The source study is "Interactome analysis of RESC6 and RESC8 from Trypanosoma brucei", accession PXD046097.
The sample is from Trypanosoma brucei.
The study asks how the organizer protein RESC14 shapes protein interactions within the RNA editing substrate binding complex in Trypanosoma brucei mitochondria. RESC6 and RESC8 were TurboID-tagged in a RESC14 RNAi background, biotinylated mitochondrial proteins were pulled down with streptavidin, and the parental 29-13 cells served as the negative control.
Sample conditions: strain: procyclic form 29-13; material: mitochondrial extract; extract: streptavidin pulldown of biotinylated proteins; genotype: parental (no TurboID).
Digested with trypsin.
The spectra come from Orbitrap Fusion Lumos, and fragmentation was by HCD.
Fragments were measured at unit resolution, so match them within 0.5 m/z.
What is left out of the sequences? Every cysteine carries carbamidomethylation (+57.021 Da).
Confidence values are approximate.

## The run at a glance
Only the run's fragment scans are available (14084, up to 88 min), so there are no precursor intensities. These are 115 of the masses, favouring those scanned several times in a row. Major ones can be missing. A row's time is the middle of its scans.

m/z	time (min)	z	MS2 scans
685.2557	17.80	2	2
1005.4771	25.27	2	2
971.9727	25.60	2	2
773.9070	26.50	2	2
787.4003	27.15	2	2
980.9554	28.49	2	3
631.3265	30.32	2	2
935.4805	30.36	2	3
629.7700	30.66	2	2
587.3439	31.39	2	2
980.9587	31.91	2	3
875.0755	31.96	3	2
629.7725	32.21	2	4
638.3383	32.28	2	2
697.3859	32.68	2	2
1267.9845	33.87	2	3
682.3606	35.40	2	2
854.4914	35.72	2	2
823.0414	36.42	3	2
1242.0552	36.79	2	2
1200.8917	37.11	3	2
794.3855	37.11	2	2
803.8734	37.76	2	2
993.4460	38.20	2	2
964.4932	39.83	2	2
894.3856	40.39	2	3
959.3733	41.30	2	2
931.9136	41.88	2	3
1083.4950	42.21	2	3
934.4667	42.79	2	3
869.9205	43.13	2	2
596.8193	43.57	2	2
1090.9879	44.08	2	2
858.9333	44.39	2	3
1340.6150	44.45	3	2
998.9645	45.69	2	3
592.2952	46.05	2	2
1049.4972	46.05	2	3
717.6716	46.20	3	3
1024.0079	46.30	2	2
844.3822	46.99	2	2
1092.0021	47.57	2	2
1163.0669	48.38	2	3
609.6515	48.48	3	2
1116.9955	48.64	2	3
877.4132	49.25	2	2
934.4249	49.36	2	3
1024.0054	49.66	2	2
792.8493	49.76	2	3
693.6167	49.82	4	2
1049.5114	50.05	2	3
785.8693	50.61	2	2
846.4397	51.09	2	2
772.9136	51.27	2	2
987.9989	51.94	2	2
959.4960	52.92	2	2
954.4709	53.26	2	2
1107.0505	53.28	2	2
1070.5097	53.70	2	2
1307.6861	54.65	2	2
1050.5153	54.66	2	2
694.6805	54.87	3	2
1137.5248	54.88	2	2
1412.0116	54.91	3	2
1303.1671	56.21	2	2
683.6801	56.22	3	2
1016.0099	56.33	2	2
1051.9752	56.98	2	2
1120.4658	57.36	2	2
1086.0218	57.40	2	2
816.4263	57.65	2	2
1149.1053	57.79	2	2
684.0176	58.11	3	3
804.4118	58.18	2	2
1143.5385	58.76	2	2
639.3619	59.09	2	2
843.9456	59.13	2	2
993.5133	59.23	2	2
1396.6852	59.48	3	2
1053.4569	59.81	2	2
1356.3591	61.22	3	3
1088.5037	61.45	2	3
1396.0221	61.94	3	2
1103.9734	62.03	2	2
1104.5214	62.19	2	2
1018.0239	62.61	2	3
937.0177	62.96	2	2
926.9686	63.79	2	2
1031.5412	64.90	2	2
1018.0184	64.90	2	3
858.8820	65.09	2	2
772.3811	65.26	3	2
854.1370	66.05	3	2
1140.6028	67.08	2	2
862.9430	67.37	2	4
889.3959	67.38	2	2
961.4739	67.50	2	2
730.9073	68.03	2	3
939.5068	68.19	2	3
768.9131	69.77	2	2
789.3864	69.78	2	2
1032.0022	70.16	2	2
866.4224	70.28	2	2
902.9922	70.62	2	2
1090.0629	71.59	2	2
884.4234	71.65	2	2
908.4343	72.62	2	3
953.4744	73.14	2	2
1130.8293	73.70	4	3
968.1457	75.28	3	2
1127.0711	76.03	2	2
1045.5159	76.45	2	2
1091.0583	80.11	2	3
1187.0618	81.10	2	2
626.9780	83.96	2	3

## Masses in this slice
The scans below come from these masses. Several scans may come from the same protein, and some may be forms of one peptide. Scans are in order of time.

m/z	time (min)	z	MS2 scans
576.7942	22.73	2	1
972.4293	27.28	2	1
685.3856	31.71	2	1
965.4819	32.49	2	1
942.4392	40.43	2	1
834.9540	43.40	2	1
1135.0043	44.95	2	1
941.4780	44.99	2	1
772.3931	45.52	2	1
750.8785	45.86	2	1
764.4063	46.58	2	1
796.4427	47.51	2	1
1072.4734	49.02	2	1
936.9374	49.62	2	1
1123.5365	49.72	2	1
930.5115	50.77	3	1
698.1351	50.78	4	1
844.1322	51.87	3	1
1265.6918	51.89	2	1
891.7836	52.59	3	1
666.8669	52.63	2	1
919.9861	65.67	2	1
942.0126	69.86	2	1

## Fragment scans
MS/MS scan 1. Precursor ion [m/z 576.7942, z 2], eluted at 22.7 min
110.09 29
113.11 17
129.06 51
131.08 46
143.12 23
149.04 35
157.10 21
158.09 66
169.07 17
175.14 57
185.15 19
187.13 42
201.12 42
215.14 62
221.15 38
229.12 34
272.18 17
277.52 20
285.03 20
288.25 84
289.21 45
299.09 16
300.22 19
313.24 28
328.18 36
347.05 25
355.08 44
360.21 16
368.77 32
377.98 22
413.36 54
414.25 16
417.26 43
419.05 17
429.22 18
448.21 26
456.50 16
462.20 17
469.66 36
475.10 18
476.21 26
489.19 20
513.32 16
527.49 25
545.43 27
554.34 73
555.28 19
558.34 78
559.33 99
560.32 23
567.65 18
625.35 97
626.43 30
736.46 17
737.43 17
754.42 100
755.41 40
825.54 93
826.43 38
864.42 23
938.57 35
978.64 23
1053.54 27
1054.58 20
Fragment matches: 175.14 -> y1 +R | 289.21 -> y2 +N | 417.26 -> y3 +Q | 554.34 -> y4 +H | 625.35 -> y5 +A | 313.24 -> y5^2+ | 754.42 -> y6 +E | 377.98 -> y6^2+ | 825.54 -> y7 +A | 413.36 -> y7^2+ | 938.57 -> y8 +L | 1053.54 -> y9 +D | 527.49 -> y9^2+ | 215.14 -> b2 +VD | 328.18 -> b3 +L | 736.46 -> b7 | 864.42 -> b8 +Q | 978.64 -> b9 +N | 157.10 -> y1-H2O | 272.18 -> y2-NH3 | 187.13 -> a2 | 300.22 -> a3 | 368.77 -> b7^2+ or y6-H2O^2+ | 567.65 -> prec-H2O^2+ | 110.09 -> imm. H | 555.28 -> y4 M+1 | 626.43 -> y5 M+1 | 755.41 -> y6 M+1 | 826.43 -> y7 M+1 | 1054.58 -> y9 M+1
Match: VDLAEAHQNR - 0.99
Protein: Dynein heavy chain, putative (Tb08.28L1.260, Q57YY8)

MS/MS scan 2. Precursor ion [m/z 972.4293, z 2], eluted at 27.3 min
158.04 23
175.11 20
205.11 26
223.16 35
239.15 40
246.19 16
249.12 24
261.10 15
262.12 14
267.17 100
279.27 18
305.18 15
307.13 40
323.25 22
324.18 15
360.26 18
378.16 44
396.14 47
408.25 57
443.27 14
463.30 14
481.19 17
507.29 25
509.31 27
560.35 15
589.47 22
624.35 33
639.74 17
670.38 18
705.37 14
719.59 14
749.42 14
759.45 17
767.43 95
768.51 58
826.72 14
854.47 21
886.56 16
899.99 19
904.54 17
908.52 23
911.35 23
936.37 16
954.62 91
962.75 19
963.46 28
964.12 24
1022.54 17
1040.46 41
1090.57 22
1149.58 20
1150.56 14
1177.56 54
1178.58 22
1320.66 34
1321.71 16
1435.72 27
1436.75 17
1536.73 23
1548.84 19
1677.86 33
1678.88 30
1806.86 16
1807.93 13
Fragment matches: 307.13 -> y2 +CK | 408.25 -> y3 +T | 507.29 -> y4 +V | 670.38 -> y5 +Y | 767.43 -> y6 +P | 904.54 -> y7 +H | 1090.57 -> y9 +GE | 1320.66 -> y11 +TE | 1435.72 -> y12 +D | 1548.84 -> y13 +I | 1677.86 -> y14 +E | 1806.86 -> y15 +E | 267.17 -> b2 +HE | 396.14 -> b3 +E | 509.31 -> b4 +I | 624.35 -> b5 +D | 854.47 -> b7 +TE | 911.35 -> b8 +G | 1040.46 -> b9 +E | 1177.56 -> b10 +H | 589.47 -> b10^2+ | 719.59 -> b12^2+ +PY | 1536.73 -> b13 +V | 749.42 -> y6-H2O | 886.56 -> y7-H2O | 249.12 -> b2-H2O | 378.16 -> b3-H2O | 1022.54 -> b9-H2O | 239.15 -> a2 | 1149.58 -> a10 | 963.46 -> prec-H2O^2+ | 768.51 -> y6 M+1 | 1178.58 -> b10 M+1 | 1321.71 -> y11 M+1 | 1436.75 -> y12 M+1 | 1678.88 -> y14 M+1 | 1807.93 -> y15 M+1
Match: HEEIDTEGEHPYVTCK - 0.99
Protein: Tetratricopeptide repeat protein (Tb10.70.5350, Q38C06)

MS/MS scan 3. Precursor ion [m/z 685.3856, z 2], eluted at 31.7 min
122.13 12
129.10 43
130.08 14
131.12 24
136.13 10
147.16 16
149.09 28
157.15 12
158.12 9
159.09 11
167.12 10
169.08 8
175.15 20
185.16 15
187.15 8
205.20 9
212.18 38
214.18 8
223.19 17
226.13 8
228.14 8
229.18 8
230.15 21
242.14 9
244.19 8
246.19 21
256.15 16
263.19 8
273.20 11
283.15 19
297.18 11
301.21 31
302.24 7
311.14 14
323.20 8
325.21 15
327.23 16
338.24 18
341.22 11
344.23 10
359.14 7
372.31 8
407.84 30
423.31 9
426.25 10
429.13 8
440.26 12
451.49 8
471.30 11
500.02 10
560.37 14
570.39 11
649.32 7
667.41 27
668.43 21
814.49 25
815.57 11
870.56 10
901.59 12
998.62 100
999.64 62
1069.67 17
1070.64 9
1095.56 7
Fragment matches: 147.16 -> y1 +K | 244.19 -> y2 +P | 471.30 -> y4 +AR | 570.39 -> y5 +V | 814.49 -> y7 +PF | 407.84 -> y7^2+ | 901.59 -> y8 +S | 451.49 -> y8^2+ | 998.62 -> y9 +P | 500.02 -> y9^2+ | 1069.67 -> y10 +A | 159.09 -> b2 +AS | 230.15 -> b3 +A | 301.21 -> b4 +A | 372.31 -> b5 +A | 129.10 -> y1-H2O | 226.13 -> y2-H2O | 212.18 -> b3-H2O | 283.15 -> b4-H2O | 131.12 -> a2 | 273.20 -> a4 | 344.23 -> a5 | 815.57 -> y7 M+1 | 999.64 -> y9 M+1 | 1070.64 -> y10 M+1
Match: ASAAAPSPFVARPK - 0.99
Protein: 60S ribosomal protein L7a (Tb08.29O4.590, Q57VM1)

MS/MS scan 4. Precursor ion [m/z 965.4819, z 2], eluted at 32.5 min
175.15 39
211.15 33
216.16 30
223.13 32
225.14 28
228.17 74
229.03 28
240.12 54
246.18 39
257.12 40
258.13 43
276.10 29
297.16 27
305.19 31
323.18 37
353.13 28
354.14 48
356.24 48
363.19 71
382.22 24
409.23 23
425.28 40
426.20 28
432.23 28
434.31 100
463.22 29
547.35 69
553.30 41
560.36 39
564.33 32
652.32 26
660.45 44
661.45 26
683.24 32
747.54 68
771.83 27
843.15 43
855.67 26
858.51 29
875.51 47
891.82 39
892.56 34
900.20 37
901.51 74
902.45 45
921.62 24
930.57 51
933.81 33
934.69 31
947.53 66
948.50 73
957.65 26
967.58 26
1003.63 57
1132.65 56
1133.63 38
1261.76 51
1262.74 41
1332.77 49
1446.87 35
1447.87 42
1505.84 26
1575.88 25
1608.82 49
Fragment matches: 276.10 -> y2 +EK | 363.19 -> y3 +S | 434.31 -> y4 +A | 547.35 -> y5 +L | 660.45 -> y6 +L | 747.54 -> y7 +S | 875.51 -> y8 +Q | 1003.63 -> y9 +Q | 1132.65 -> y10 +E | 1261.76 -> y11 +E | 1332.77 -> y12 +A | 1446.87 -> y13 +N | 228.17 -> b2 +VQ | 356.24 -> b3 +Q | 858.51 -> y8-NH3 | 211.15 -> b2-NH3 | 652.32 -> b6-NH3 | 1133.63 -> y10 M+1 | 1262.74 -> y11 M+1
Match: VQQQNAEEQQSLLASEK - 0.99
Protein: Dynein heavy chain, putative (Tb08.28L1.260, Q57YY8)

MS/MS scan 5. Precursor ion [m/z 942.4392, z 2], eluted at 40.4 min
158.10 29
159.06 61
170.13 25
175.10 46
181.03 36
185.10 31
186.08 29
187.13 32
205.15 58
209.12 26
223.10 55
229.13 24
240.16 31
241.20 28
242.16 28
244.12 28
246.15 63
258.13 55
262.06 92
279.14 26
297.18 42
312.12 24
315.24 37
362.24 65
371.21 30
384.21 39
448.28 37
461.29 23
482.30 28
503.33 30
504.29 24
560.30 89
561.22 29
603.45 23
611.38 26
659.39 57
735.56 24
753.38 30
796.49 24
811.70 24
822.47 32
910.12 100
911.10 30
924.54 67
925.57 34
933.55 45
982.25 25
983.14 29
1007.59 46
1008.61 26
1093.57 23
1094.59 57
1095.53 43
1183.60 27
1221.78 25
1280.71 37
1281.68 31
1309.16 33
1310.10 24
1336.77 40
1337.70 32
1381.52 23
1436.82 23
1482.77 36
Fragment matches: 362.24 -> y3 +SQK | 461.29 -> y4 +V | 1093.57 -> y9 | 1221.78 -> y10 +K | 611.38 -> y10^2+ | 1336.77 -> y11 +D | 811.70 -> y13^2+ +WV | 262.06 -> b2 +NM[+15.9949] | 448.28 -> b3 +W | 244.12 -> b2-H2O | 159.06 -> imm. W | 1337.70 -> y11 M+1
Match: NM[+15.9949]WVDKELCTEVSQK selected as M+1 - 0.90; NMW[+15.9949]VDKELCTEVSQK selected as M+1 - 0.10
Protein: Letm1 RBD domain-containing protein (Tb10.70.7760, Q38CI8)

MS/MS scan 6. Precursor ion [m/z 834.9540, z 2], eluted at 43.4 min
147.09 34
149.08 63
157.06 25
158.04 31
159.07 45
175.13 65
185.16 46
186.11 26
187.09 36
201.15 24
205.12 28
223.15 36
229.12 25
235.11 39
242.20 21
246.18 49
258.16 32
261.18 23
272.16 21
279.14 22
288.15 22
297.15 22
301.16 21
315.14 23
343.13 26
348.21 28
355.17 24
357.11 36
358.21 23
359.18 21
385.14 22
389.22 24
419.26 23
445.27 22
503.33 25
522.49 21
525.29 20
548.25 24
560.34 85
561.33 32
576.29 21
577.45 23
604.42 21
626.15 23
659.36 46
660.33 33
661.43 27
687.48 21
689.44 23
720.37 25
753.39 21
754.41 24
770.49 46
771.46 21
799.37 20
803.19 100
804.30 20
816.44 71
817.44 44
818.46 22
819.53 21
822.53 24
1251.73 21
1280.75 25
Fragment matches: 147.09 -> y1 +K | 389.22 -> y3 +IE | 577.45 -> y11^2+ | 626.15 -> y12^2+ +P | 185.16 -> b2 +IA | 348.21 -> b3 +Y | 419.26 -> b4 +A | 754.41 -> b7 +PHT | 1280.75 -> b13 | 157.06 -> a2
Match: IAYAPHTIAEAAAIEK - 0.75; SSACGRLPRVELAPR - 0.05
Protein: 3-beta hydroxysteroid dehydrogenase/isomerase domain-containing protein (Tb10.05.0070, Q388N6), if the peptide is right

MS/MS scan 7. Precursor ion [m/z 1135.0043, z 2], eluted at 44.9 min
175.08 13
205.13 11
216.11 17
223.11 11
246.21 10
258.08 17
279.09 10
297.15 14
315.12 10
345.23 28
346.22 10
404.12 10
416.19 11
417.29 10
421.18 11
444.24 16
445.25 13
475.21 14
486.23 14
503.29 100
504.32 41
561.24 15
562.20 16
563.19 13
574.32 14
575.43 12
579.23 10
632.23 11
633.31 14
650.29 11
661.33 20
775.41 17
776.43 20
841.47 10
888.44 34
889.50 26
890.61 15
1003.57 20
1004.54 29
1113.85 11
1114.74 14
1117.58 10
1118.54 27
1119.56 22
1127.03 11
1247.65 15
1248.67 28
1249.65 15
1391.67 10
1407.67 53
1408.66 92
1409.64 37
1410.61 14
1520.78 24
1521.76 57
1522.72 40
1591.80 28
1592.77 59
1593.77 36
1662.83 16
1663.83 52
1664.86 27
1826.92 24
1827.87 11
Fragment matches: 175.08 -> y1 +R | 246.21 -> y2 +A | 503.29 -> y4 +PC | 574.32 -> y5 +A | 775.41 -> y7 +NS | 888.44 -> y8 +L | 1003.57 -> y9 +D | 1118.54 -> y10 +D | 1247.65 -> y11 +E | 1407.67 -> y12 +C | 1520.78 -> y13 +L | 1591.80 -> y14 +A | 1662.83 -> y15 +A | 315.12 -> b3 +VSQ | 444.24 -> b4 +E | 486.23 -> y4-NH3 | 297.15 -> b3-H2O | 1004.54 -> b9-H2O | 1248.67 -> b11-H2O | 416.19 -> a4 | 650.29 -> a6 | 661.33 -> y6 or b6-NH3 | 504.32 -> y4 M+1 | 1119.56 -> y10 M+1 | 1249.65 -> b11-H2O M+1
Match: VSQEYAALCEDDLNSAPCAR - 0.99
Protein: Paraflagellar rod component (Tb10.6k15.1510, Q38A81)

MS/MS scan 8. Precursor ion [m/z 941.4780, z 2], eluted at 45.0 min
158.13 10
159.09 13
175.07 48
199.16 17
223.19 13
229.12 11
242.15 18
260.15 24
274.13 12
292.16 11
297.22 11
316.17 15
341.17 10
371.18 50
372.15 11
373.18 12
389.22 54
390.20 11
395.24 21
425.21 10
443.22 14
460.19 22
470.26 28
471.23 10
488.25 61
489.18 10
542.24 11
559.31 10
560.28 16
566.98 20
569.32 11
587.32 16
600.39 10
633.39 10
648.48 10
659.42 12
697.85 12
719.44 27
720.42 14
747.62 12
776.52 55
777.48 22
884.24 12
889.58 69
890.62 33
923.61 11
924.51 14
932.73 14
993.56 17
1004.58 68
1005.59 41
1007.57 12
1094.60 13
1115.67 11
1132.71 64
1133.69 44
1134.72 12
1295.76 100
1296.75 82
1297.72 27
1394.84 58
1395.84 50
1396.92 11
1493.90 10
Fragment matches: 175.07 -> y1 +R | 395.24 -> y3 +GY | 719.44 -> y6 +PQV | 776.52 -> y7 +G | 889.58 -> y8 +L | 1004.58 -> y9 +D | 1132.71 -> y10 +K | 566.98 -> y10^2+ | 1295.76 -> y11 +Y | 648.48 -> y11^2+ | 1394.84 -> y12 +V | 697.85 -> y12^2+ | 1493.90 -> y13 +V | 747.62 -> y13^2+ | 884.24 -> y16^2+ +GSE | 260.15 -> b3 +DGS | 389.22 -> b4 +E | 488.25 -> b5 +V | 587.32 -> b6 +V | 993.56 -> b9 +YKD | 158.13 -> y1-NH3 | 1115.67 -> y10-NH3 | 242.15 -> b3-H2O | 371.18 -> b4-H2O | 470.26 -> b5-H2O | 569.32 -> b6-H2O | 460.19 -> a5 | 559.31 -> a6 | 932.73 -> prec-H2O^2+ | 372.15 -> b4-H2O M+1 | 390.20 -> b4 M+1 | 471.23 -> b5-H2O M+1 | 489.18 -> b5 M+1 | 720.42 -> y6 M+1 | 777.48 -> y7 M+1 | 890.62 -> y8 M+1 | 1005.59 -> y9 M+1 | 1133.69 -> y10 M+1 | 1296.75 -> y11 M+1 | 1395.84 -> y12 M+1
Match: DGSEVVYKDLGPQVGYR - 0.99
Protein: Putative enoyl-CoA reductase (ENCR, Q57ZC7)

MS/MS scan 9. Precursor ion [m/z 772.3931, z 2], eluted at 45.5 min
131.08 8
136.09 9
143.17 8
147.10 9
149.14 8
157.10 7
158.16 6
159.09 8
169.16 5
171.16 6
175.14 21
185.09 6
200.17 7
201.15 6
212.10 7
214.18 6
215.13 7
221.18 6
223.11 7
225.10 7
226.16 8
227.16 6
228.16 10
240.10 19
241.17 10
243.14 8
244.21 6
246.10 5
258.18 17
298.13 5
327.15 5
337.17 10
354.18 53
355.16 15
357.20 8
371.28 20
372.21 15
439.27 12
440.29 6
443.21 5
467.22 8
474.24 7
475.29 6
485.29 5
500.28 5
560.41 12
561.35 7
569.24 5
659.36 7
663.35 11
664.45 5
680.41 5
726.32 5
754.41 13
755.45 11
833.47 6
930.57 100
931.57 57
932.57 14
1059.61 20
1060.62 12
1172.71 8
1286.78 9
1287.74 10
Fragment matches: 175.14 -> y1 +R | 371.28 -> y3 +PV | 500.28 -> y4 +E | 663.35 -> y5 +Y | 833.47 -> y7 +GL | 930.57 -> y8 +P | 1059.61 -> y9 +E | 1172.71 -> y10 +L | 1286.78 -> y11 +N | 258.18 -> b2 +EQ | 372.21 -> b3 +N | 485.29 -> b4 +L | 157.10 -> y1-H2O | 240.10 -> b2-H2O | 354.18 -> b3-H2O | 467.22 -> b4-H2O | 136.09 -> imm. Y | 664.45 -> y5 M+1 | 931.57 -> y8 M+1 | 1060.62 -> y9 M+1
Match: EQNLEPGLYEPVR - 0.99
Protein: Dynein heavy chain, putative (Tb08.28L1.260, Q57YY8)

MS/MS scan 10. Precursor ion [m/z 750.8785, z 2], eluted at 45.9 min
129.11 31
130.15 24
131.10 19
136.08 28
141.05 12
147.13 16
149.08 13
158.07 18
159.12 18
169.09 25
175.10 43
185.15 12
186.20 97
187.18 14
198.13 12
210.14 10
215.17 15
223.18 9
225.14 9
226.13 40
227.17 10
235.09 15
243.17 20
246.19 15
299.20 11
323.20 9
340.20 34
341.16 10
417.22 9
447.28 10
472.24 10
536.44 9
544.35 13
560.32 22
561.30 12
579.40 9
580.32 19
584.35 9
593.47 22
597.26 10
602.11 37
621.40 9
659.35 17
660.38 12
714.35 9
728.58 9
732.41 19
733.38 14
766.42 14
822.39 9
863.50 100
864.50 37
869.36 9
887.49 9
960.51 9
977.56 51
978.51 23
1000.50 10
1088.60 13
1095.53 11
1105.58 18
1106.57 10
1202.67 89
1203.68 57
Fragment matches: 175.10 -> y1 +R | 417.22 -> y3 +LE | 580.32 -> y4 +Y | 766.42 -> y6 +GE | 863.50 -> y7 +P | 977.56 -> y8 +N | 1105.58 -> y9 +Q | 1202.67 -> y10 +P | 602.11 -> y10^2+ | 186.20 -> b2 +AN | 299.20 -> b3 +L | 960.51 -> y8-NH3 | 1088.60 -> y9-NH3 | 169.09 -> b2-NH3 | 621.40 -> b6-NH3 | 158.07 -> a2 or y1-NH3 | 136.08 -> imm. Y | 864.50 -> y7 M+1 | 978.51 -> y8 M+1 | 1106.57 -> y9 M+1 | 1203.68 -> y10 M+1
Match: ANLPQNPGEYLER - 0.99
Protein: Dynein heavy chain, putative (Tb08.28L1.260, Q57YY8)

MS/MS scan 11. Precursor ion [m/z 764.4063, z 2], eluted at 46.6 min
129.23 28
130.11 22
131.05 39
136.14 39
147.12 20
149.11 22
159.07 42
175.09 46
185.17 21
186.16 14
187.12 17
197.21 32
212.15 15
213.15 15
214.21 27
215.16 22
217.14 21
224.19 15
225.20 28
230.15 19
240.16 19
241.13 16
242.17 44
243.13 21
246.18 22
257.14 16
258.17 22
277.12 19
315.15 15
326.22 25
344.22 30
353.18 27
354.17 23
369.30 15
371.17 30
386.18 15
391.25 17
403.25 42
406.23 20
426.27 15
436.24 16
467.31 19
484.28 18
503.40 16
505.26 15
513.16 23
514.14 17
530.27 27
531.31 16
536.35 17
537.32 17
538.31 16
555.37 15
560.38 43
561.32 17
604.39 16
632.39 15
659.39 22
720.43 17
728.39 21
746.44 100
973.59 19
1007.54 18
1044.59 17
Fragment matches: 147.12 -> y1 +K | 391.25 -> y3 +DE | 604.39 -> y5 +NV | 973.59 -> y8 +LQQ | 1044.59 -> y9 +A | 242.17 -> b2 +QL | 371.17 -> b3 +E | 484.28 -> b4 +L | 555.37 -> b5 +A | 258.17 -> y2-H2O | 224.19 -> b2-H2O | 225.20 -> b2-NH3 | 353.18 -> b3-H2O | 467.31 -> b4-NH3 | 214.21 -> a2
Match: QLELALQQNVDEK - 0.99
Protein: Dynein heavy chain, putative (Tb08.28L1.260, Q57YY8)

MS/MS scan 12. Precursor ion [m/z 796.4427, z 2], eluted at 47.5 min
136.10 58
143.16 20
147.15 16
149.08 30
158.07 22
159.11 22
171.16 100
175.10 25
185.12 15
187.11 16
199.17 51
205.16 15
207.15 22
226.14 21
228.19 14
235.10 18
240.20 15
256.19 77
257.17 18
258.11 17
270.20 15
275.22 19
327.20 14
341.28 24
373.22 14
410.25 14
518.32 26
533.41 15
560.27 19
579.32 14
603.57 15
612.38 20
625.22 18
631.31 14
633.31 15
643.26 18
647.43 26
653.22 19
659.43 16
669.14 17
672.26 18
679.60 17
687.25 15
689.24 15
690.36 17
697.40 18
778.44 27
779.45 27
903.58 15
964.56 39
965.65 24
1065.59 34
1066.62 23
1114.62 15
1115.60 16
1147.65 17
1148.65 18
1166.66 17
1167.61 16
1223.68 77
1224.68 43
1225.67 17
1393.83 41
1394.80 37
Fragment matches: 147.15 -> y1 +K | 275.22 -> y2 +K | 518.32 -> y4 +NE | 647.43 -> y5 +E | 964.56 -> y8 +GLF | 1065.59 -> y9 +T | 533.41 -> y9^2+ | 1166.66 -> y10 +T | 1223.68 -> y11 +G | 612.38 -> y11^2+ | 669.14 -> y12^2+ +L | 1393.83 -> y13 +G | 697.40 -> y13^2+ | 199.17 -> b2 +VV | 256.19 -> b3 +G | 1148.65 -> y10-H2O | 171.16 -> a2 | 228.19 -> a3 | 341.28 -> a4 | 965.65 -> y8 M+1 | 1066.62 -> y9 M+1 | 1167.61 -> y10 M+1 | 1224.68 -> y11 M+1 | 1394.80 -> y13 M+1
Match: VVGLGTTGLFENEKK - 0.99
Protein: Uncharacterized protein (Tb08.5H5.330, Q57UK2)

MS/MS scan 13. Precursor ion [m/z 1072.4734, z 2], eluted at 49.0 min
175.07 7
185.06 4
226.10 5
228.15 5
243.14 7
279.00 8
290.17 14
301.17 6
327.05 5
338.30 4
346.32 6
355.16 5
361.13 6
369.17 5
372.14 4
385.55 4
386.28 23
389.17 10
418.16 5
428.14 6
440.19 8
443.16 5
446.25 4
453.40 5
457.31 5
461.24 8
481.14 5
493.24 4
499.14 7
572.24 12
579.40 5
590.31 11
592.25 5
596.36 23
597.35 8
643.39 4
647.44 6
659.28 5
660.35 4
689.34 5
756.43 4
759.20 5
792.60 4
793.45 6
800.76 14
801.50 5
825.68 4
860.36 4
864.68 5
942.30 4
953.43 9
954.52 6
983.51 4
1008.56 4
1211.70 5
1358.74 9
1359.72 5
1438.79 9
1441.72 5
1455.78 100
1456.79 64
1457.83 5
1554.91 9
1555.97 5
Fragment matches: 175.07 -> y1 +R | 386.28 -> y3 +PN | 596.36 -> y5 +PI | 953.43 -> y8 +NNE | 1211.70 -> y10 +EE | 1358.74 -> y11 +F | 1455.78 -> y12 +P | 1554.91 -> y13 +V | 301.17 -> b4 | 461.24 -> b5 +C | 590.31 -> b6 +E | 689.34 -> b7 +V | 369.17 -> y3-NH3 | 579.40 -> y5-NH3 | 1438.79 -> y12-NH3 | 443.16 -> b5-H2O | 572.24 -> b6-H2O | 597.35 -> y5 M+1 | 954.52 -> y8 M+1 | 1359.72 -> y11 M+1 | 1456.79 -> y12 M+1 | 1555.97 -> y13 M+1
Match: N[+0.9840]GGACEVPFEENNEPIPNR - 0.95
Protein: Aquaglyceroporin-1 (AQP1, Q6ZXT4)

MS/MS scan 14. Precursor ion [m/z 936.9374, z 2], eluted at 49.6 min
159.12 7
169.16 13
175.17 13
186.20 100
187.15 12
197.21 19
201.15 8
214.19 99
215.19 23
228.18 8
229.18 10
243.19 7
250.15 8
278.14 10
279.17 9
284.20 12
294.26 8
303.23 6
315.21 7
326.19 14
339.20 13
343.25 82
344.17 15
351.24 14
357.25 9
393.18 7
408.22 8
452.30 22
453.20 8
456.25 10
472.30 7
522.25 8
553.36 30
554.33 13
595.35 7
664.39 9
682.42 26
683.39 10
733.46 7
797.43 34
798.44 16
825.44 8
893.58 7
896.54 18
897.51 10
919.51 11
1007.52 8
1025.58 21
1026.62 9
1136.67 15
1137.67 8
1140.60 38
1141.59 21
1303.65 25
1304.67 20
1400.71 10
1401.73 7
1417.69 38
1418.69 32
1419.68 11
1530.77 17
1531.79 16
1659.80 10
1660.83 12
Fragment matches: 294.26 -> y2 +FK | 351.24 -> y3 +G | 452.30 -> y4 +T | 553.36 -> y5 +T | 682.42 -> y6 +E | 797.43 -> y7 +D | 896.54 -> y8 +V | 1025.58 -> y9 +E | 1140.60 -> y10 +D | 1303.65 -> y11 +Y | 1417.69 -> y12 +N | 1530.77 -> y13 +I | 1659.80 -> y14 +E | 214.19 -> b2 +NV | 343.25 -> b3 +E | 456.25 -> b4 +I | 733.46 -> b6 +NY | 664.39 -> y6-H2O | 1007.52 -> y9-H2O | 1400.71 -> y12-NH3 | 197.21 -> b2-NH3 | 326.19 -> b3-NH3 | 186.20 -> a2 | 315.21 -> a3 | 453.20 -> y4 M+1 | 554.33 -> y5 M+1 | 683.39 -> y6 M+1 | 798.44 -> y7 M+1 | 897.51 -> y8 M+1 | 1026.62 -> y9 M+1 | 1141.59 -> y10 M+1 | 1304.67 -> y11 M+1 | 1401.73 -> y12-NH3 M+1 | 1418.69 -> y12 M+1 | 1531.79 -> y13 M+1 | 1660.83 -> y14 M+1
Match: NVEINYDEVDETTGFK - 0.99
Protein: Uncharacterized protein (Tb03.27C5.280, Q57ZM3)

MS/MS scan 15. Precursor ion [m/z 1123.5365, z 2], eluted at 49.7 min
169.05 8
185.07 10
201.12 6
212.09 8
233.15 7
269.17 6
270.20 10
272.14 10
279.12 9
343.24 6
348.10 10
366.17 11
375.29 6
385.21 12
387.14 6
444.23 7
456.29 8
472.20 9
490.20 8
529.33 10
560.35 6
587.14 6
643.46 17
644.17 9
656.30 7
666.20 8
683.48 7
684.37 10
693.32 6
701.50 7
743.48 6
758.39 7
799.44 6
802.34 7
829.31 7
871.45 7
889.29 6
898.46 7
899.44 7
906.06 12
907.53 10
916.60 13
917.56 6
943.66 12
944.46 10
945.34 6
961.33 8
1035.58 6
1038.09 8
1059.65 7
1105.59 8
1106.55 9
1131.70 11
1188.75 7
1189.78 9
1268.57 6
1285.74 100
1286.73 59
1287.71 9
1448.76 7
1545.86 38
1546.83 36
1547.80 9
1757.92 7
Fragment matches: 272.14 -> y2 +PR | 343.24 -> y3 +A | 456.29 -> y4 +I | 743.48 -> y7 +TGE | 1131.70 -> y11 | 1188.75 -> y12 +G | 1285.74 -> y13 +P | 643.46 -> y13^2+ | 1448.76 -> y14 +Y | 1545.86 -> y15 +P | 907.53 -> y18^2+ +GPN | 270.20 -> b3 +DGP | 490.20 -> b5 +YG | 701.50 -> b7 +PN | 961.33 -> b9 +PY | 472.20 -> b5-H2O | 683.48 -> b7-H2O | 684.37 -> b7-NH3 | 1286.73 -> y13 M+1 | 1546.83 -> y15 M+1
Match: DGPYGPNPYPGPGAYTGEIAPR - 0.99
Protein: Sperm-tail PG-rich repeat (Tb09.211.2450, Q38DR1)

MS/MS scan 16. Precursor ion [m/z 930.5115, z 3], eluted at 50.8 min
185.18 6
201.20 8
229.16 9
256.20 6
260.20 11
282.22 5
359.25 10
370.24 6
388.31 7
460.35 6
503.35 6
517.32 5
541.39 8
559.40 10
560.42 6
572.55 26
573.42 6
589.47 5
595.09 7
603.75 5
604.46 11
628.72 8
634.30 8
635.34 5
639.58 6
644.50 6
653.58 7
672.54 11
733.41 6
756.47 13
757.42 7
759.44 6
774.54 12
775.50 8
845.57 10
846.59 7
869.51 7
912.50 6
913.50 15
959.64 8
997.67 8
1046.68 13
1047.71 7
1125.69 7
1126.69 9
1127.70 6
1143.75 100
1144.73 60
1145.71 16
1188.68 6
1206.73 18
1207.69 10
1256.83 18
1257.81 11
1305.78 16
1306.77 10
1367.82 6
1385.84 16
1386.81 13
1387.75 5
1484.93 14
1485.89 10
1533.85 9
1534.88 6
Fragment matches: 388.31 -> y3 +LKK | 503.35 -> y4 +D | 604.46 -> y5 +T | 774.54 -> y7 +GL | 845.57 -> y8 +A | 959.64 -> y9 +N | 1046.68 -> y10 +S | 1143.75 -> y11 +P | 572.55 -> y11^2+ | 1256.83 -> y12 +L | 1385.84 -> y13 +E | 1484.93 -> y14 +V | 260.20 -> b2 +MK | 359.25 -> b3 +V | 460.35 -> b4 +T | 559.40 -> b5 +V | 672.54 -> b6 +I | 759.44 -> b7 +S | 1206.73 -> b12 | 1305.78 -> b13 +V | 653.58 -> b13^2+ | 1533.85 -> b15 +VE | 756.47 -> y7-H2O | 1125.69 -> y11-H2O | 1126.69 -> y11-NH3 | 1367.82 -> y13-H2O | 541.39 -> b5-H2O | 1188.68 -> b12-H2O | 757.42 -> y7-H2O M+1 | 775.50 -> y7 M+1 | 846.59 -> y8 M+1 | 1047.71 -> y10 M+1 | 1127.70 -> y11-NH3 M+1 | 1144.73 -> y11 M+1 | 1207.69 -> b12 M+1 | 1257.81 -> y12 M+1 | 1306.77 -> b13 M+1 | 1386.81 -> y13 M+1 | 1485.89 -> y14 M+1 | 1534.88 -> b15 M+1
Match: MKVTVISGSSSEVVELPSNAGLTDLKK - 0.99
Protein: Putative enoyl-CoA reductase (ENCR, Q57ZC7)

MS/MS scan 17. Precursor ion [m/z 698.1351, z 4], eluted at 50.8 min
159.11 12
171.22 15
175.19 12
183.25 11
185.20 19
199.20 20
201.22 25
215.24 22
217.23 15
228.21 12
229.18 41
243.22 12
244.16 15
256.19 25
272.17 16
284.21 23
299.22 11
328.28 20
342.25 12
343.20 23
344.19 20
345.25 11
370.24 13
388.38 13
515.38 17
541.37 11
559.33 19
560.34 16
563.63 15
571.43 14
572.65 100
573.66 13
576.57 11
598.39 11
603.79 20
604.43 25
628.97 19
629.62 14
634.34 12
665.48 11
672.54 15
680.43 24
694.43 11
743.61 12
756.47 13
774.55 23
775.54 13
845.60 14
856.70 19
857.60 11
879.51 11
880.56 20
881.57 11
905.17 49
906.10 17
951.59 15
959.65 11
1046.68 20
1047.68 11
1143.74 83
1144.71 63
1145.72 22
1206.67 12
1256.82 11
Same neutral mass as scan 16, at another charge and at about the same time. Recurring here: that scan's y5, y7, y8, y9, y10, y11, y11^2+ and y12.
Fragment matches: 388.38 -> y3 +LKK | 604.43 -> y5 +TD | 774.55 -> y7 +GL | 845.60 -> y8 +A | 959.65 -> y9 +N | 1046.68 -> y10 +S | 1143.74 -> y11 +P | 572.65 -> y11^2+ | 1256.82 -> y12 +L | 628.97 -> y12^2+ | 559.33 -> b5 | 672.54 -> b6 +I | 1206.67 -> b12 | 603.79 -> b12^2+ | 243.22 -> b2-NH3 | 342.25 -> b3-NH3 | 541.37 -> b5-H2O | 775.54 -> y7 M+1 | 1047.68 -> y10 M+1 | 1144.71 -> y11 M+1
Match: MKVTVISGSSSEVVELPSNAGLTDLKK - 0.99
Protein: Putative enoyl-CoA reductase (ENCR, Q57ZC7)

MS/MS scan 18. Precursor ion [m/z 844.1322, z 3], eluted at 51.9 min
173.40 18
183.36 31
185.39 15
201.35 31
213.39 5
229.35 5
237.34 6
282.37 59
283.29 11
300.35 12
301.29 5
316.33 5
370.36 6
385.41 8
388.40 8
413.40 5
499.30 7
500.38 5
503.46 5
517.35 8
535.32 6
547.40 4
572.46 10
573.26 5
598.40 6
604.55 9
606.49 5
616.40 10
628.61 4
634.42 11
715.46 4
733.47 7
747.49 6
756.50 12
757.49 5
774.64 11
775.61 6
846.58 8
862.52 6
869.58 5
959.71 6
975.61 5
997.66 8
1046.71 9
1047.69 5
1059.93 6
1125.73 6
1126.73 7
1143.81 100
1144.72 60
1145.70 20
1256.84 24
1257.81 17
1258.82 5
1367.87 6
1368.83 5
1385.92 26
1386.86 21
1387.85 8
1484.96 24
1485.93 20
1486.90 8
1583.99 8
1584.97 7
Compared with scan 17, this peptide measures about 259.14 Da lighter. Shared peaks include scan 17's y3, y5, y7, y9, y11 and y12. Moved by the same mass: that scan's b5 to 300.35 (b3 here), b6 to 413.40 (b4 here).
Fragment matches: 388.40 -> y3 +LKK | 503.46 -> y4 +D | 604.55 -> y5 +T | 774.64 -> y7 +GL | 959.71 -> y9 +NA | 1143.81 -> y11 +PS | 1256.84 -> y12 +L | 1385.92 -> y13 +E | 1583.99 -> y15 +VV | 1059.93 -> y21^2+ | 201.35 -> b2 +VT | 300.35 -> b3 +V | 413.40 -> b4 +I | 370.36 -> y3-H2O | 1125.73 -> y11-H2O | 1126.73 -> y11-NH3 | 1367.87 -> y13-H2O | 183.36 -> b2-H2O | 282.37 -> b3-H2O | 173.40 -> a2 | 385.41 -> a4 | 1046.71 -> y10 or b11 | 1484.96 -> y14 or b15 | 775.61 -> y7 M+1 | 1144.72 -> y11 M+1 | 1257.81 -> y12 M+1 | 1386.86 -> y13 M+1 | 1584.97 -> y15 M+1
Match: VTVISGSSSEVVELPSNAGLTDLKK - 0.99
Protein: Putative enoyl-CoA reductase (ENCR, Q57ZC7)

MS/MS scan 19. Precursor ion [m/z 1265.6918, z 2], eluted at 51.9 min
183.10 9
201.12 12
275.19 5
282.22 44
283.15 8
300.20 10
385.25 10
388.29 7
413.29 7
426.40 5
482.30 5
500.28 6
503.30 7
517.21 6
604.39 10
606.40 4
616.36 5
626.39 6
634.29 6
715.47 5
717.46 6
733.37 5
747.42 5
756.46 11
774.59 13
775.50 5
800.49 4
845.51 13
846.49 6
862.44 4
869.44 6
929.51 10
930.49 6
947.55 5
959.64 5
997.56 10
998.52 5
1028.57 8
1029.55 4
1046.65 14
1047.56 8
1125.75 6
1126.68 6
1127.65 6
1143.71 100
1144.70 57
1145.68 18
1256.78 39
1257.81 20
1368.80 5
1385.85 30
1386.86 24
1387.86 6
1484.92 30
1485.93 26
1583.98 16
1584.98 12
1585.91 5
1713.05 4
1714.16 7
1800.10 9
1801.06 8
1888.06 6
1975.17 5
Same neutral mass as scan 18, at another charge and at about the same time. Shared peaks include scan 18's y3, y4, y5, y7, y9, y11, y13 and y15.
Fragment matches: 275.19 -> y2 +KK | 388.29 -> y3 +L | 503.30 -> y4 +D | 604.39 -> y5 +T | 717.46 -> y6 +L | 774.59 -> y7 +G | 845.51 -> y8 +A | 959.64 -> y9 +N | 1143.71 -> y11 +PS | 1385.85 -> y13 +EL | 1484.92 -> y14 +V | 1583.98 -> y15 +V | 1713.05 -> y16 +E | 1800.10 -> y17 +S | 201.12 -> b2 +VT | 300.20 -> b3 +V | 413.29 -> b4 +I | 500.28 -> b5 +S | 947.55 -> b10 | 1145.68 -> b12 +VV | 756.46 -> y7-H2O | 1125.75 -> y11-H2O | 1126.68 -> y11-NH3 | 1368.80 -> y13-NH3 | 183.10 -> b2-H2O | 282.22 -> b3-H2O | 482.30 -> b5-H2O | 626.39 -> b7-H2O | 800.49 -> b9-H2O | 929.51 -> b10-H2O | 1028.57 -> b11-H2O | 1127.65 -> b12-H2O | 385.25 -> a4 | 616.36 -> a7 | 1046.65 -> b11 or y10 | 775.50 -> y7 M+1 | 846.49 -> y8 M+1 | 1144.70 -> y11 M+1 | 1386.86 -> y13 M+1 | 1485.93 -> y14 M+1 | 1584.98 -> y15 M+1 | 1801.06 -> y17 M+1
Match: VTVISGSSSEVVELPSNAGLTDLKK - 0.99
Protein: Putative enoyl-CoA reductase (ENCR, Q57ZC7)

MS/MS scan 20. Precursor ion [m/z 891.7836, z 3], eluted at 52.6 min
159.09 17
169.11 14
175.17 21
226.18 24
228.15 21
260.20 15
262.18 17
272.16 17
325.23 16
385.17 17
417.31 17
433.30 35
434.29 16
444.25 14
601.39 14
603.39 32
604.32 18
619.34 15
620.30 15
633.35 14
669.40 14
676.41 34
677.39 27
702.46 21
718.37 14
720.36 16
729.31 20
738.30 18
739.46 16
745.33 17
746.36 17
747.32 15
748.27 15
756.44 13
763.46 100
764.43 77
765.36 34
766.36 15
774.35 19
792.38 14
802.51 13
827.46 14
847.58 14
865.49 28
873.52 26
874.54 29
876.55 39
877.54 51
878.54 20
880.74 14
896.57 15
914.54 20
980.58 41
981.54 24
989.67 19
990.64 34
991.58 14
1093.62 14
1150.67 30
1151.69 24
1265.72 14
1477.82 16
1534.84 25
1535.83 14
Fragment matches: 175.17 -> y1 +R | 417.31 -> y3 +LE | 603.39 -> y4 +W | 702.46 -> y5 +V | 865.49 -> y6 +Y | 433.30 -> y6^2+ | 980.58 -> y7 +D | 1093.62 -> y8 +I | 1150.67 -> y9 +G | 1265.72 -> y10 +D | 633.35 -> y10^2+ | 1477.82 -> y12 +PD | 1534.84 -> y13 +G | 880.74 -> y15^2+ +PQ | 272.16 -> b3 +VAT | 756.44 -> b8 | 827.46 -> b9 +A | 914.54 -> b10 +S | 325.23 -> b4-H2O | 847.58 -> b18^2+ or y6-H2O | 159.09 -> imm. W | 981.54 -> y7 M+1 | 1151.69 -> y9 M+1 | 1535.83 -> y13 M+1
Match: VATAKPSTASPQGPDDGIDYVWLER - 0.99
Protein: Tetratricopeptide repeat protein (Tb10.70.5350, Q38C06)

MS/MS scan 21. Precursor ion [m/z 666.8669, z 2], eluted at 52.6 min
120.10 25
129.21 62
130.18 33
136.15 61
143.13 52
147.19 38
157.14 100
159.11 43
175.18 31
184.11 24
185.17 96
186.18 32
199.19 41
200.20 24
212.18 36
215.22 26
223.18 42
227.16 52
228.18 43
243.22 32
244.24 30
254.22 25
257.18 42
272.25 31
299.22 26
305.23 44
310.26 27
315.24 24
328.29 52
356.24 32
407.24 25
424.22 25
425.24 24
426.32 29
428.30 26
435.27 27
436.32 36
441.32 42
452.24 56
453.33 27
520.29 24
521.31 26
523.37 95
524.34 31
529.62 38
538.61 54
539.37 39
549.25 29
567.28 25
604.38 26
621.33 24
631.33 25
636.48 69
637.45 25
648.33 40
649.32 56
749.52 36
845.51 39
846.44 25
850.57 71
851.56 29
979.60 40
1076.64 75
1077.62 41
Fragment matches: 147.19 -> y1 +K | 305.23 -> y3 +GT | 452.24 -> y4 +F | 523.37 -> y5 +A | 636.48 -> y6 +I | 749.52 -> y7 +L | 850.57 -> y8 +T | 979.60 -> y9 +E | 1076.64 -> y10 +P | 631.33 -> y12^2+ +AN | 143.13 -> b2 +AA | 257.18 -> b3 +N | 435.27 -> y4-NH3 | 567.28 -> b6-NH3 | 120.10 -> imm. F | 524.34 -> y5 M+1 | 637.45 -> y6 M+1 | 851.56 -> y8 M+1 | 1077.62 -> y10 M+1
Match: AANPETLIAFGTK - 0.99
Protein: Sperm-tail PG-rich repeat (Tb09.211.2450, Q38DR1)

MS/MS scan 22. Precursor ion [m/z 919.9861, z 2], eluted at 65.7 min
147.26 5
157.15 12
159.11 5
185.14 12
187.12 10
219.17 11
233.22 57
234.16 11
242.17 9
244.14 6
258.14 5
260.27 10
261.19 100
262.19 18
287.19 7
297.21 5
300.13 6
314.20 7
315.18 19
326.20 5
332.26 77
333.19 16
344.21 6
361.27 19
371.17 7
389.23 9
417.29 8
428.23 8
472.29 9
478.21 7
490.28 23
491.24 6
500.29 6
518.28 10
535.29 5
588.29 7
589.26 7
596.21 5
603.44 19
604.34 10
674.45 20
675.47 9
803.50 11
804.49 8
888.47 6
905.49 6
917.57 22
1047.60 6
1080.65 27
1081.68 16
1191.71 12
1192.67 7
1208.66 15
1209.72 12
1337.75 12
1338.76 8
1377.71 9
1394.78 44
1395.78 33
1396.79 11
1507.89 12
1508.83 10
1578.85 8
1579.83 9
Fragment matches: 147.26 -> y1 +K | 260.27 -> y2 +L | 361.27 -> y3 +T | 490.28 -> y4 +E | 603.44 -> y5 +L | 674.45 -> y6 +A | 803.50 -> y7 +E | 917.57 -> y8 +N | 1080.65 -> y9 +Y | 1208.66 -> y10 +Q | 1337.75 -> y11 +E | 1394.78 -> y12 +G | 1507.89 -> y13 +L | 1578.85 -> y14 +A | 261.19 -> b2 +LF | 332.26 -> b3 +A | 1579.83 -> b14 | 242.17 -> y2-H2O | 344.21 -> y3-NH3 | 472.29 -> y4-H2O | 1191.71 -> y10-NH3 | 1377.71 -> y12-NH3 | 314.20 -> b3-H2O | 315.18 -> b3-NH3 | 905.49 -> b8-NH3 | 233.22 -> a2 | 417.29 -> a4 | 491.24 -> y4 M+1 | 604.34 -> y5 M+1 | 675.47 -> y6 M+1 | 804.49 -> y7 M+1 | 1081.68 -> y9 M+1 | 1192.67 -> y10-NH3 M+1 | 1209.72 -> y10 M+1 | 1338.76 -> y11 M+1 | 1395.78 -> y12 M+1 | 1508.83 -> y13 M+1
Match: LFALGEQYNEALETLK - 0.99
Protein: Tetratricopeptide repeat protein (Tb10.70.5350, Q38C06)

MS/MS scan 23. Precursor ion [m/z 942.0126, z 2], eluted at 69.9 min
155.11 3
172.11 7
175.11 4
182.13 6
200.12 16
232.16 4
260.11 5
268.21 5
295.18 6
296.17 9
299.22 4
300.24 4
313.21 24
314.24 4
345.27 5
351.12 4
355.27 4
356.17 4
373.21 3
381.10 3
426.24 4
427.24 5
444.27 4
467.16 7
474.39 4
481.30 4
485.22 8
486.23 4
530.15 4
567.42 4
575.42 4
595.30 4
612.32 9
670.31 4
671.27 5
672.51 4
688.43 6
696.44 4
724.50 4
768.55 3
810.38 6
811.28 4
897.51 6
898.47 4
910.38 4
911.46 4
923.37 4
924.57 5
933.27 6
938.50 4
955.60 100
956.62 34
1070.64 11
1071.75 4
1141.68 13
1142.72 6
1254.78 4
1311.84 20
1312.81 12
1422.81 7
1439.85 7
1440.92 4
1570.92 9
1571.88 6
Fragment matches: 175.11 -> y1 +R | 232.16 -> y2 +G | 345.27 -> y3 +L | 474.39 -> y4 +E | 575.42 -> y5 +T | 688.43 -> y6 +L | 955.60 -> y9 +PGL | 1070.64 -> y10 +D | 1141.68 -> y11 +A | 1254.78 -> y12 +L | 1311.84 -> y13 +G | 1439.85 -> y14 +Q | 1570.92 -> y15 +M | 200.12 -> b2 +QA | 313.21 -> b3 +I | 444.27 -> b4 +M | 938.50 -> y9-NH3 | 1422.81 -> y14-NH3 | 182.13 -> b2-H2O | 295.18 -> b3-H2O | 296.17 -> b3-NH3 | 426.24 -> b4-H2O | 427.24 -> b4-NH3 | 612.32 -> b6-NH3 | 724.50 -> b7-H2O | 911.46 -> b9-NH3 | 172.11 -> a2 | 956.62 -> y9 M+1 | 1071.75 -> y10 M+1 | 1142.72 -> y11 M+1 | 1312.81 -> y13 M+1 | 1440.92 -> y14 M+1 | 1571.88 -> y15 M+1
Match: QAIMQGLADPGLLTELGR - 0.99
Protein: Tetratricopeptide repeat protein (Tb10.70.5350, Q38C06)

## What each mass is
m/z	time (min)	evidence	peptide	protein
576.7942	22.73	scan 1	VDLAEAHQNR	Tb08.28L1.260
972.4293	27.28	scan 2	HEEIDTEGEHPYVTCK	Tetratricopeptide repeat protein (Q38C06)
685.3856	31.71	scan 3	ASAAAPSPFVARPK	Tb08.29O4.590
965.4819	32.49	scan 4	VQQQNAEEQQSLLASEK	Tb08.28L1.260
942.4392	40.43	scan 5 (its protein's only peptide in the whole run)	NM[+15.9949]WVDKELCTEVSQK selected as M+1 (site uncertain)	Letm1 RBD domain-containing protein (Q38CI8) (rests on one peptide)
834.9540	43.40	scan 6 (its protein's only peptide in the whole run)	IAYAPHTIAEAAAIEK (uncertain)	3-beta hydroxysteroid dehydrogenase/isomerase domain-containing protein (Q388N6), if the peptide is right (rests on one peptide)
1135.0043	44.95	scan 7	VSQEYAALCEDDLNSAPCAR	Paraflagellar rod component (Q38A81)
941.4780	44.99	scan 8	DGSEVVYKDLGPQVGYR	ENCR
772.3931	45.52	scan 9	EQNLEPGLYEPVR	Tb08.28L1.260
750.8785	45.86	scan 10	ANLPQNPGEYLER	Tb08.28L1.260
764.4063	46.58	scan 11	QLELALQQNVDEK	Tb08.28L1.260
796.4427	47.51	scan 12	VVGLGTTGLFENEKK	Tb08.5H5.330
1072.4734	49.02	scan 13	N[+0.9840]GGACEVPFEENNEPIPNR	AQP1
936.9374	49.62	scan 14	NVEINYDEVDETTGFK	Tb03.27C5.280
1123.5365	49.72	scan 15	DGPYGPNPYPGPGAYTGEIAPR	Sperm-tail PG-rich repeat (Q38DR1)
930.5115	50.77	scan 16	MKVTVISGSSSEVVELPSNAGLTDLKK	ENCR
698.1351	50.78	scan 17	MKVTVISGSSSEVVELPSNAGLTDLKK	ENCR
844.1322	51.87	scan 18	VTVISGSSSEVVELPSNAGLTDLKK	ENCR
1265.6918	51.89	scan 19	VTVISGSSSEVVELPSNAGLTDLKK	ENCR
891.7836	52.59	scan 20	VATAKPSTASPQGPDDGIDYVWLER	Tetratricopeptide repeat protein (Q38C06)
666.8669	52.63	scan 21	AANPETLIAFGTK	Sperm-tail PG-rich repeat (Q38DR1)
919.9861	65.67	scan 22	LFALGEQYNEALETLK	Tetratricopeptide repeat protein (Q38C06)
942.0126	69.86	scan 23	QAIMQGLADPGLLTELGR	Tetratricopeptide repeat protein (Q38C06)

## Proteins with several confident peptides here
- Scans 1, 4, 9, 10 and 11: 5 peptides of Dynein heavy chain, putative (Tb08.28L1.260, Q57YY8). These scans cover residues 210-219, 729-741, 2293-2305, 3276-3292 and 3477-3489 of its 4674 residues.
- Scans 2, 20, 22 and 23: 4 peptides of Tetratricopeptide repeat protein (Tb10.70.5350, Q38C06). These scans cover residues 421-436, 591-615, 803-818 and 958-975 of its 1057 residues.
- Scans 8, 16, 17, 18 and 19: 3 peptides of Putative enoyl-CoA reductase (ENCR, Q57ZC7). These scans cover residues 1-27 and 71-87 of its 298 residues.
- Scans 15 and 21: 2 peptides of Sperm-tail PG-rich repeat (Tb09.211.2450, Q38DR1). These scans cover residues 232-244 and 248-269 of its 476 residues.